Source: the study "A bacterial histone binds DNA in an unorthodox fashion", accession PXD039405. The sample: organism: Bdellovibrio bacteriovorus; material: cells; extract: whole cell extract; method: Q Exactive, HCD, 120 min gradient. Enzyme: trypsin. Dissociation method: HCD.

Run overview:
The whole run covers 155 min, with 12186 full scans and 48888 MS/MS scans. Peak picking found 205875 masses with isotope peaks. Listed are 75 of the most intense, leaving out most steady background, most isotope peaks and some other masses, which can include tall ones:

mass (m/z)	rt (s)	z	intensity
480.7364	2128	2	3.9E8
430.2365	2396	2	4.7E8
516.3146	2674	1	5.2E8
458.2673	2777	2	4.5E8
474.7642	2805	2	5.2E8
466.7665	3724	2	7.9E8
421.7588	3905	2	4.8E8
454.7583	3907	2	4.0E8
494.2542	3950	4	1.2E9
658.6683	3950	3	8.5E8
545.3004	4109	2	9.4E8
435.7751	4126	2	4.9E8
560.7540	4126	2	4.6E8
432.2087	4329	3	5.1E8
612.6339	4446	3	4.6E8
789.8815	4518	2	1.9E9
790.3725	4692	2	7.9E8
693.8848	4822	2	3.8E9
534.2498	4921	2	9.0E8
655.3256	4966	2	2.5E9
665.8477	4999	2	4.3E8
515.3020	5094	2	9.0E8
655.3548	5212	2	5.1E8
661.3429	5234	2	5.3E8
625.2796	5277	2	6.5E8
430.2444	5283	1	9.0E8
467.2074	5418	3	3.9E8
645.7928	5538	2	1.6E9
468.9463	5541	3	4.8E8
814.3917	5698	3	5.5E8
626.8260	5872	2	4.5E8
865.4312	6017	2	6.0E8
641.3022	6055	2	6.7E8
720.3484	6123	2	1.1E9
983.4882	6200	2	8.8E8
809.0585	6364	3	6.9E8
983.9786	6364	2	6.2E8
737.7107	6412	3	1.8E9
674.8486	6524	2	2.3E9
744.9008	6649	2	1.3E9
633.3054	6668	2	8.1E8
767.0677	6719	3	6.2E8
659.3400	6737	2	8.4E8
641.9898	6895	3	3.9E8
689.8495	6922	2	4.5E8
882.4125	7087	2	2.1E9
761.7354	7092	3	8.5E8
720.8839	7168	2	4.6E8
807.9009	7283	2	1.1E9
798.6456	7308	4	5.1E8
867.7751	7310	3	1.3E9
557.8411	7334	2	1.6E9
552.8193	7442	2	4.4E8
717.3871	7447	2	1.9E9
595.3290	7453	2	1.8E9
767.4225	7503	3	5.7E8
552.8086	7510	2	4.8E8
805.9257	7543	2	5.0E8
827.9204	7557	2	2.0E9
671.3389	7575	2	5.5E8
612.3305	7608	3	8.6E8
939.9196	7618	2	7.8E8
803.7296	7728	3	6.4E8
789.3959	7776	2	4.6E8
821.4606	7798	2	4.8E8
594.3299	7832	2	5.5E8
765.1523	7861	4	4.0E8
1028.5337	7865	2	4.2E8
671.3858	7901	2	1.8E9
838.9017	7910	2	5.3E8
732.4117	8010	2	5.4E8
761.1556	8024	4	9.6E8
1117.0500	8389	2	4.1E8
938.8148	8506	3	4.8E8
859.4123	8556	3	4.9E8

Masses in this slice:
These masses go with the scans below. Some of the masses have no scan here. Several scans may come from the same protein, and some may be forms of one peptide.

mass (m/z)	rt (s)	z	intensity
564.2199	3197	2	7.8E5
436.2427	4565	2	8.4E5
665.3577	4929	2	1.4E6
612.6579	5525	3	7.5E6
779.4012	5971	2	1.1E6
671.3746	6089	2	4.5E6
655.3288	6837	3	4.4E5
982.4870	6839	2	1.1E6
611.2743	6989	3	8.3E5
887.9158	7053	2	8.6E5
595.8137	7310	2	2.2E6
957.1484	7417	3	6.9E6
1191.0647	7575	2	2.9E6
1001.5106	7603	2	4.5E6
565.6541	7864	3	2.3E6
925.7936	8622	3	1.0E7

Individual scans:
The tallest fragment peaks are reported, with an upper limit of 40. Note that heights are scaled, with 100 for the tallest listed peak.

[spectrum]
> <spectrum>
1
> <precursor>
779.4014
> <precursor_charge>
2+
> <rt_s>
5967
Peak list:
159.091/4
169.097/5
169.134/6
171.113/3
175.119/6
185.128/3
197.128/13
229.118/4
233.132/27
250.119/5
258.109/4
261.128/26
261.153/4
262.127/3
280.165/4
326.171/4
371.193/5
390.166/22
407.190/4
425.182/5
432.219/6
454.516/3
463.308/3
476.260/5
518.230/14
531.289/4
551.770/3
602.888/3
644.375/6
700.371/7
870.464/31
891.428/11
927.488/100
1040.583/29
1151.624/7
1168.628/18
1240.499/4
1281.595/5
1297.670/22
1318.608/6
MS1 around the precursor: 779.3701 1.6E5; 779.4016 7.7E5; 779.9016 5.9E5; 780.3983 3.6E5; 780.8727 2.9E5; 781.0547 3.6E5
First choice: M(ox)LEQLGPELVQER (0.50); alternatively M(ox)IEQLGPELVQER (0.50)
These differ only by I and L, which have the same mass.
From: tRNA N6-adenosine threonylcarbamoyltransferase (tsaD, Q6MQ48)
Identified fragments, taking the likeliest candidate: 927.488: y8 | 870.464: y7 | 1040.583: y9 | 233.132: a2 | 261.128: b2 | 1297.670: y11 | 390.166: b3 | 1168.628: y10 | 518.230: b4 | 197.128: b2-64 | 1151.624: y10-17 | 175.119: y1 | 432.219: y3 | 644.375: y5 | 371.193: internal LEQ | 531.289: y4 | 326.171: b3-64 | 258.109: internal EQ | 171.113: internal LG

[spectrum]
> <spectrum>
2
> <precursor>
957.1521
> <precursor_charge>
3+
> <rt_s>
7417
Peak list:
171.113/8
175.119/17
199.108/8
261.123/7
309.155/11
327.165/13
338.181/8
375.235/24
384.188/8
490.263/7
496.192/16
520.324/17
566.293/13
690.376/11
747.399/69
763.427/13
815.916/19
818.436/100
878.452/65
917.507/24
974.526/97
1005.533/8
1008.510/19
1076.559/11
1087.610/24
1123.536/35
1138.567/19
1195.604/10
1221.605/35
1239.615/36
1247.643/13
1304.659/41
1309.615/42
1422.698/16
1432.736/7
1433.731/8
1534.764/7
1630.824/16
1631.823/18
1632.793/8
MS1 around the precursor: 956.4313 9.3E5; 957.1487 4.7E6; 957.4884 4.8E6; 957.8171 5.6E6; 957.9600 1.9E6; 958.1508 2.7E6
First choice: GVLLHGWDPYTPTQGC(cam)LGVAGSLDTVR (0.99)
From: Secreted protein (Bd3572, Q6MHH2)
Identified fragments: 818.436: y8 | 974.526: y10 | 747.399: y7 | 878.452: b8 | 1304.659: y13 | 1239.615: b11 | 1221.605: b11-18 | 375.235: y3 | 1087.610: y11 | 917.507: y9 | 1138.567: b10 | 815.916: y16^2 | 1631.823: y16 iso1 | 175.119: y1 | 520.324: b5 | 1630.824: y16 | 496.192: internal HGWD | 763.427: b7 | 327.165: internal PTQ | 1247.643: y12 | 309.155: internal PTQ-18 | 690.376: y6 | 171.113: internal LG | 199.108: internal TP | 384.188: internal PTQG | 490.263: y4 | 261.123: internal PY

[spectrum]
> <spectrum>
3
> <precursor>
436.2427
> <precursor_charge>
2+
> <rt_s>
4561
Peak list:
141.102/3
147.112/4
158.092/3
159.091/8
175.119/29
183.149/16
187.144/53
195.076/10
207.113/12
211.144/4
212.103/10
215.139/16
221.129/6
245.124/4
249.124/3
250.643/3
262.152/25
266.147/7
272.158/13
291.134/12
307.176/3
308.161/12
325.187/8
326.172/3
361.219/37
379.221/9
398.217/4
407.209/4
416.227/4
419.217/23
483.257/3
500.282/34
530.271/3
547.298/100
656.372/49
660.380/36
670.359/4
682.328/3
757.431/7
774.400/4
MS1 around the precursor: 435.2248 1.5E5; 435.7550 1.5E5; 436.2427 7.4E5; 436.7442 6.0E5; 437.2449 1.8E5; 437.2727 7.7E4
First choice: NPLWVSR (0.99)
From: Secreted protein (Bd3572, Q6MHH2)
Identified fragments: 547.298: y4 | 361.219: y3 | 660.380: y5 | 175.119: y1 | 262.152: y2 | 183.149: internal PL-28 | 308.161: b3-17 | 195.076: b2-17 | 212.103: b2 | 379.221: y6^2 | 325.187: b3 | 159.091: W immonium | 757.431: y6 | 245.124: y2-17 | 211.144: internal PL | 307.176: b3-18 | 158.092: y1-17 | 530.271: y4-17

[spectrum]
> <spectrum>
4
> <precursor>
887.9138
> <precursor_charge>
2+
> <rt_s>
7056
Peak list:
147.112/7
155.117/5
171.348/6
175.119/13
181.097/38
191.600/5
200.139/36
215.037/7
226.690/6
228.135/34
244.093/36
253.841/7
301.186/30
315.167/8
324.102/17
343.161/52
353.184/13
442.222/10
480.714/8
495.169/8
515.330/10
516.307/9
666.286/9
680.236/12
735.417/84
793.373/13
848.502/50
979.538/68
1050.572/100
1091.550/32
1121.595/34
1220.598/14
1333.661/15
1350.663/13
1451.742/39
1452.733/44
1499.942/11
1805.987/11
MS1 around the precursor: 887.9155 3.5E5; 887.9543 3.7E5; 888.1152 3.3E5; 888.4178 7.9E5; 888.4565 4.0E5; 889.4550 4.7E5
First choice: YC(cam)TDNAAMIGYAGVLR (0.90)
Identified fragments: 1050.572: y10 | 735.417: y7 | 979.538: y9 | 848.502: y8 | 1451.742: y14 | 228.135: internal AGV | 1121.595: y11 | 324.102: b2 | 1333.661: y13-17 | 175.119: y1 | 1350.663: y13 | 515.330: y5

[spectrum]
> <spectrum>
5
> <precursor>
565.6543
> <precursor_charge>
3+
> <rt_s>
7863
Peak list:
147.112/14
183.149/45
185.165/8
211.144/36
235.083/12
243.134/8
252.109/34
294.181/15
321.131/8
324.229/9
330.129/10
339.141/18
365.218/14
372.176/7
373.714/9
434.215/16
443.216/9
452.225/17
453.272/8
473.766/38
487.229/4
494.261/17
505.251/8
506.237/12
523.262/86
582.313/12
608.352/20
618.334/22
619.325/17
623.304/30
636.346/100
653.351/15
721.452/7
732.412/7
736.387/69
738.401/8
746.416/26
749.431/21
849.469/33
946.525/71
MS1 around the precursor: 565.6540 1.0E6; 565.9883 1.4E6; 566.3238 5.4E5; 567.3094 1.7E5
First choice: NHSIALIPLIEEAFK (0.99)
From: tRNA N6-adenosine threonylcarbamoyltransferase (tsaD, Q6MQ48)
Identified fragments: 636.346: b6 | 523.262: b5 | 946.525: y8 | 736.387: y6 | 183.149: internal IP-28 | 473.766: y8^2 | 211.144: internal IP | 252.109: b2 | 849.469: y7 | 623.304: y5 | 618.334: b6-18 | 749.431: b7 | 608.352: a6 | 339.141: b3 | 494.261: y4 | 452.225: b4 | 619.325: b6-17 | 434.215: b4-18 | 653.351: internal PLIEEA | 294.181: y2 | 365.218: y3 | 147.112: y1 | 235.083: b2-17 | 582.313: internal PLIEE | 506.237: b5-17 | 330.129: internal EEA | 443.216: internal IEEA | 324.229: internal LIP | 505.251: b5-18 | 321.131: b3-18 | 453.272: internal PLIE | 243.134: internal IE | 372.176: internal IEE

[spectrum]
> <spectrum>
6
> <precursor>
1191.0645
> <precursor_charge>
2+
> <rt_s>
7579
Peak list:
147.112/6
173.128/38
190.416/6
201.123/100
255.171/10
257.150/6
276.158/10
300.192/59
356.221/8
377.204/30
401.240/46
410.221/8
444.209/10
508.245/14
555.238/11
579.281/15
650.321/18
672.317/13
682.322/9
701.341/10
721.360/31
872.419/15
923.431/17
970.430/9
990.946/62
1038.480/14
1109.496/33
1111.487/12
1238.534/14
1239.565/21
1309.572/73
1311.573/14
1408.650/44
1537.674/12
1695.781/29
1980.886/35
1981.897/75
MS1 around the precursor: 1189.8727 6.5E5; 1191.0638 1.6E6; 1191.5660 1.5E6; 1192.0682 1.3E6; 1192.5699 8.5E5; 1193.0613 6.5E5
First choice: SLVTPSTGTEVAEADAMAAAMTEK (0.99)
From: Secreted protein (Bd3572, Q6MHH2)
Identified fragments: 201.123: b2 | 1981.897: y20 iso1 | 1309.572: y13 | 990.946: y20^2 | 300.192: b3 | 401.240: b4 | 1408.650: y14 | 173.128: a2 | 1980.886: y20 | 1109.496: y11 | 721.360: y7 | 377.204: y3 | 1695.781: y17 | 650.321: y6 | 923.431: y9 | 579.281: y5 | 508.245: y4 | 1238.534: y12 | 1537.674: y15 | 444.209: internal PSTGT | 276.158: y2 | 147.112: y1

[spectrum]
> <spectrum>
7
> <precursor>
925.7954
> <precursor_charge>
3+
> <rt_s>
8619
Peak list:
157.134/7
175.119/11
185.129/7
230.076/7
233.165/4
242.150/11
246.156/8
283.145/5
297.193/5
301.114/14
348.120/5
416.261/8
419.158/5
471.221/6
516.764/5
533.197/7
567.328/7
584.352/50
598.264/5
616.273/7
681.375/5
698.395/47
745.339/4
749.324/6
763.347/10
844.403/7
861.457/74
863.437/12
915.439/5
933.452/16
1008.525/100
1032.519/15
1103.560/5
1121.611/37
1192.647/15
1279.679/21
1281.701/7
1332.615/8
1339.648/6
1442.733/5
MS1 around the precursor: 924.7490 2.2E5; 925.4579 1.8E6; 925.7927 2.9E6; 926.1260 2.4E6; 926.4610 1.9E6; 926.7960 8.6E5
First choice: ALGMGDAFVAVANDYSAIFYNPAGLAR as its M+1 isotope (0.99)
From: PorV/PorQ family protein (Bd3145, Q6MIL0)
Identified fragments: 1008.525: y9 | 861.457: y8 | 584.352: y6 | 698.395: y7 | 1121.611: y10 | 1279.679: y12 | 933.452: b10 | 1032.519: b11 | 1192.647: y11 | 301.114: internal AND | 175.119: y1 | 242.150: b3 | 763.347: b8 | 246.156: y2 | 1332.615: b14 | 416.261: y4 | 157.134: a2 | 185.129: b2 | 230.076: internal ND | 844.403: b9-18 | 616.273: b7 | 567.328: y6-17 | 915.439: b10-18 | 1103.560: b12 | 1442.733: y13 | 598.264: b7-18 | 745.339: b8-18

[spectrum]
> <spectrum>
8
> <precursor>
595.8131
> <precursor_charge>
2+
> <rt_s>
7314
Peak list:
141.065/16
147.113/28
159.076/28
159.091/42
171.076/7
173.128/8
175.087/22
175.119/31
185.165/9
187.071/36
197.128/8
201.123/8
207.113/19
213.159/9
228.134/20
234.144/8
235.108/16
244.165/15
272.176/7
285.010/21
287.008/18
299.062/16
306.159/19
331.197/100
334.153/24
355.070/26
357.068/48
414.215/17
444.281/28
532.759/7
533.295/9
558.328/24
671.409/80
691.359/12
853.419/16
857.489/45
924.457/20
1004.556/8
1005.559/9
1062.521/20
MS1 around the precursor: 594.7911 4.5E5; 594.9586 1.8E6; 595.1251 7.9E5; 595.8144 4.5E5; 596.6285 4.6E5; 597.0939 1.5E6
First choice: GEFWINLPSK (0.99)
From: VOC domain-containing protein (Bd3673, Q6MH83)
Identified fragments: 331.197: y3 | 671.409: y6 | 857.489: y7 | 159.091: W immonium | 187.071: b2 | 147.113: y1 | 159.076: a2 | 444.281: y4 | 558.328: y5 | 334.153: internal FW | 228.134: internal IN | 306.159: internal FW-28 | 414.215: internal WIN | 1005.559: y8 iso1 | 234.144: y2 | 1004.556: y8

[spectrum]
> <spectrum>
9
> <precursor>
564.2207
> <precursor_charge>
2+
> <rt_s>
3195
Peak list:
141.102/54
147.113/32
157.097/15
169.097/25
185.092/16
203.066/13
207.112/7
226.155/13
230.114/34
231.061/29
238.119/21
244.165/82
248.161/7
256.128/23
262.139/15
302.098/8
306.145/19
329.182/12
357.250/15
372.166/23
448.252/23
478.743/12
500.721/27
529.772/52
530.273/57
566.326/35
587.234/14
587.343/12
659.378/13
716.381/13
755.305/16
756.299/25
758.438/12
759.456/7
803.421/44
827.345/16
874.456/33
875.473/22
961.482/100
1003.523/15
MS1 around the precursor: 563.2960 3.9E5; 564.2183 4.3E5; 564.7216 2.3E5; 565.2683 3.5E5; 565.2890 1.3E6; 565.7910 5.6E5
First choice: DDAAGEC(cam)FDK (0.90)
From: tRNA N6-adenosine threonylcarbamoyltransferase (tsaD, Q6MQ48)
Identified fragments: 147.113: y1 | 231.061: b2 | 755.305: y6 | 262.139: y2 | 203.066: a2 | 302.098: b3

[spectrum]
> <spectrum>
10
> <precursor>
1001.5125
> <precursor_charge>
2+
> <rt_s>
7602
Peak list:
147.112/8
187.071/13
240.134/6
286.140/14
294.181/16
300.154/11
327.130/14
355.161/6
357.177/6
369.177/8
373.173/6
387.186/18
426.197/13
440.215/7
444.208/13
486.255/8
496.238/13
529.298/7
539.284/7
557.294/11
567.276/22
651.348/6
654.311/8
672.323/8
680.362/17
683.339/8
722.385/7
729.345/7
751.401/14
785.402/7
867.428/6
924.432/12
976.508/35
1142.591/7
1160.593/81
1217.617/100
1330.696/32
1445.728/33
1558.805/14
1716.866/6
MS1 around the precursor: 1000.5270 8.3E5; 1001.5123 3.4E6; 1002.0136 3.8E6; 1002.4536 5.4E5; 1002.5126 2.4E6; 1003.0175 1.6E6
First choice: GEVSALDLGPSPQALASDFK (0.99)
From: tRNA N6-adenosine threonylcarbamoyltransferase (tsaD, Q6MQ48)
Identified fragments: 1217.617: y12 | 1160.593: y11 | 976.508: y9 | 1445.728: y14 | 1330.696: y13 | 567.276: y5 | 387.186: internal EVSA | 680.362: y6 | 294.181: y2 | 751.401: y7 | 1558.805: y15 | 286.140: b3 | 496.238: y4 | 426.197: b5-18 | 187.071: b2 | 444.208: b5 | 300.154: internal ALD | 557.294: b6 | 147.112: y1 | 654.311: b7-18 | 672.323: b7 | 539.284: b6-18 | 1142.591: y11-18 | 529.298: a6 | 785.402: b8 | 355.161: b4-18 | 1716.866: y17 | 373.173: b4

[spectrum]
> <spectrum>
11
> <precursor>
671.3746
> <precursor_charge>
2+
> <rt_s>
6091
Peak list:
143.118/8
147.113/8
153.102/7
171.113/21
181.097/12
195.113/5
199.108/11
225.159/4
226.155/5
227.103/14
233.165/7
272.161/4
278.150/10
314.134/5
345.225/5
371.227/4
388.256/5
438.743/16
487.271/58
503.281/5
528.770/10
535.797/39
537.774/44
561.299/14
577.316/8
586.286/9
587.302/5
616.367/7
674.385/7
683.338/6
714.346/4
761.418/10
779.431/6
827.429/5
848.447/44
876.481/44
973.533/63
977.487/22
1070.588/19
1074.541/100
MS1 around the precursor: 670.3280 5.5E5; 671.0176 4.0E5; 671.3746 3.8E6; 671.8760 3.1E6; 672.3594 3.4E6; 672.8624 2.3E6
First choice: LGTPPPYLDQLK (0.99)
From: Secreted protein (Bd3572, Q6MHH2)
Identified fragments: 973.533: y8 | 487.271: y8^2 | 876.481: y7 | 535.797: y9^2 | 171.113: b2 | 1070.588: y9 | 438.743: y7^2 | 181.097: internal TP-18 | 199.108: internal TP | 761.418: y6-18 | 586.286: internal PPYLD | 577.316: y10-18^2 | 147.113: y1 | 143.118: a2 | 153.102: b2-18 | 616.367: y5 | 683.338: internal PPPYLD | 779.431: y6 | 388.256: y3 | 195.113: internal PP | 503.281: y4 | 272.161: b3 | 714.346: internal PPYLDQ | 371.227: y3-17

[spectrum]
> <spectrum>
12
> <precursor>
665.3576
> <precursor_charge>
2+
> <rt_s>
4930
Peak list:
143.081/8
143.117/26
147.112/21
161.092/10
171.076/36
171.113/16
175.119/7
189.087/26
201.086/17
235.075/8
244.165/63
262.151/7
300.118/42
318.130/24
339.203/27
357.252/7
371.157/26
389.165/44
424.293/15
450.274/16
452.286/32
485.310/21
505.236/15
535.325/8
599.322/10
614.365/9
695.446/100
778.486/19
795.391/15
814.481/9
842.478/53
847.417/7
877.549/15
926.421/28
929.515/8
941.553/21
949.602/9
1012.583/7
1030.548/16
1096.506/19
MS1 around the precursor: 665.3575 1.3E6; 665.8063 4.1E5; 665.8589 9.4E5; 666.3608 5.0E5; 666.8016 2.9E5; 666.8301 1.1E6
First choice: STEAVM(ox)PIGALPK (0.99)
From: Secreted protein (Bd3572, Q6MHH2)
Identified fragments: 695.446: y7 | 244.165: y2 | 842.478: y8 | 389.165: b4 | 300.118: b3-18 | 171.076: b2-18 | 452.286: internal PIGAL | 339.203: internal PIGA | 143.117: internal AV-28 | 371.157: b4-18 | 189.087: b2 | 318.130: b3 | 941.553: y9 | 147.112: y1 | 485.310: y5 | 778.486: y8-64 | 201.086: internal EA | 171.113: internal AV | 877.549: y9-64 | 161.092: a2 | 357.252: y3 | 1012.583: y10

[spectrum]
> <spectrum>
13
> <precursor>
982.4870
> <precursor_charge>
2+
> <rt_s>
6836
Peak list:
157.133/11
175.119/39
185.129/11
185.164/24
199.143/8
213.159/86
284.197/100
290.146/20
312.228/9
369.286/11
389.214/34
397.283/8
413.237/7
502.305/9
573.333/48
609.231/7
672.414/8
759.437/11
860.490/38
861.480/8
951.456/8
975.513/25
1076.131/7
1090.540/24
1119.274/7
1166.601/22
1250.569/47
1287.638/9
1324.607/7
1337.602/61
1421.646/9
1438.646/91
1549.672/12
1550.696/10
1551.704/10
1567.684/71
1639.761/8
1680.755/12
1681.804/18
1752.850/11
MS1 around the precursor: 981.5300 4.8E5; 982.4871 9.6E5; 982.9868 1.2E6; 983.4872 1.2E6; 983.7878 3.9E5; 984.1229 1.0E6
First choice: VLAIETSC(cam)DDTSVAIVDR (0.99)
From: tRNA N6-adenosine threonylcarbamoyltransferase (tsaD, Q6MQ48)
Identified fragments: 284.197: b3 | 1438.646: y13 | 213.159: b2 | 1567.684: y14 | 1337.602: y12 | 573.333: y5 | 1250.569: y11 | 175.119: y1 | 860.490: y8 | 389.214: y3 | 975.513: y9 | 1090.540: y10 | 185.164: a2 | 290.146: y2 | 1549.672: y14-18 | 1680.755: y15 | 185.129: internal LA | 369.286: a4 | 759.437: y7 | 157.133: internal LA-28 | 502.305: y4 | 397.283: b4

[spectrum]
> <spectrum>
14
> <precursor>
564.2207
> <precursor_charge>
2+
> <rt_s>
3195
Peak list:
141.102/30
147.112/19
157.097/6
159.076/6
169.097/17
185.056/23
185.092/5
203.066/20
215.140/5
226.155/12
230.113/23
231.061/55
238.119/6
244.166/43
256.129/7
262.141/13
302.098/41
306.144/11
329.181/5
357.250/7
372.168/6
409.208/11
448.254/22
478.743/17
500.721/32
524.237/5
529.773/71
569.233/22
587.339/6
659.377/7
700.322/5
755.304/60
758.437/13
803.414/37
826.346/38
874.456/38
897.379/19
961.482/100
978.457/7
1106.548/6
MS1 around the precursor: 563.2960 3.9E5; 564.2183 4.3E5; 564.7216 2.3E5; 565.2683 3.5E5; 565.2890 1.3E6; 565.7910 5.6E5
Same precursor as scan 9 and at about the same time. Recurring here: that scan's b2, b3, y1, y2 and y6.
First choice: DDAAGEC(cam)FDK (0.99)
From: tRNA N6-adenosine threonylcarbamoyltransferase (tsaD, Q6MQ48)
Identified fragments: 755.304: y6 | 231.061: b2 | 302.098: b3 | 826.346: y7 | 203.066: a2 | 147.112: y1 | 897.379: y8 | 262.141: y2 | 409.208: y3

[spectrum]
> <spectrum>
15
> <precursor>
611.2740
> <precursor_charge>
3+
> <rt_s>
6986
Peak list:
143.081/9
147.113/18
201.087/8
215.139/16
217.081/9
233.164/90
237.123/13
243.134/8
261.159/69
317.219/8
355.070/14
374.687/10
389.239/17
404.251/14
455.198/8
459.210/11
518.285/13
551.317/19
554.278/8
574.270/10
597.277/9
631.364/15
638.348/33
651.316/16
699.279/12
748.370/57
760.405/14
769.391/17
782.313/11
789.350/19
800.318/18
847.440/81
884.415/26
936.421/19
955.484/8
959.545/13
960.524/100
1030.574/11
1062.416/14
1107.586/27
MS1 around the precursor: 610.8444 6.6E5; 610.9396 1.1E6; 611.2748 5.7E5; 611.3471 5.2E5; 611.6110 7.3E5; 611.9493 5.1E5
First choice: SMIHDDTFDMSFSGLK as its M+1 isotope (0.99)
From: tRNA N6-adenosine threonylcarbamoyltransferase (tsaD, Q6MQ48)
Identified fragments: 638.348: y6 | 884.415: y8 | 551.317: y5 | 147.113: y1 | 800.318: b7 | 769.391: y7 | 1062.416: b9 | 404.251: y4 | 699.279: b6 | 782.313: b7-18 | 317.219: y3

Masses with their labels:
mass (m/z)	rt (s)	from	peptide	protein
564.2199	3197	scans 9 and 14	DDAAGEC(cam)FDK	tsaD
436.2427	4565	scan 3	NPLWVSR	Secreted protein (Q6MHH2)
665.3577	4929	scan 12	STEAVM(ox)PIGALPK	Secreted protein (Q6MHH2)
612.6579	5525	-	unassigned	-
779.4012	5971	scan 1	M(ox)LEQLGPELVQER (I or L uncertain)	tsaD
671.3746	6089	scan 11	LGTPPPYLDQLK	Secreted protein (Q6MHH2)
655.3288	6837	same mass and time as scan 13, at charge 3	VLAIETSC(cam)DDTSVAIVDR	tsaD
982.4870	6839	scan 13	VLAIETSC(cam)DDTSVAIVDR	tsaD
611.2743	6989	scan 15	SMIHDDTFDMSFSGLK as its M+1 isotope	tsaD
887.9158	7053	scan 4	YC(cam)TDNAAMIGYAGVLR	-
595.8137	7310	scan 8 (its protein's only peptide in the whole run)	GEFWINLPSK	VOC domain-containing protein (Q6MH83) (rests on one peptide)
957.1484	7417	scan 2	GVLLHGWDPYTPTQGC(cam)LGVAGSLDTVR	Secreted protein (Q6MHH2)
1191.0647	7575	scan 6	SLVTPSTGTEVAEADAMAAAMTEK	Secreted protein (Q6MHH2)
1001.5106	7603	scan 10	GEVSALDLGPSPQALASDFK	tsaD
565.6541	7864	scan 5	NHSIALIPLIEEAFK	tsaD
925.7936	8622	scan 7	ALGMGDAFVAVANDYSAIFYNPAGLAR as its M+1 isotope	PorV/PorQ family protein (Q6MIL0)

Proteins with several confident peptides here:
- Scans 1, 5, 9, 10, 13, 14 and 15: 6 peptides of tRNA N6-adenosine threonylcarbamoyltransferase (tsaD, Q6MQ48). These scans cover residues 5-22, 52-66, 167-176, 208-223, 229-241 and 326-345 of its 345 residues.
- Scans 2, 3, 6, 11 and 12: 5 peptides of Secreted protein (Bd3572, Q6MHH2). These scans cover residues 20-32, 149-172, 257-263, 315-341 and 347-358 of its 381 residues.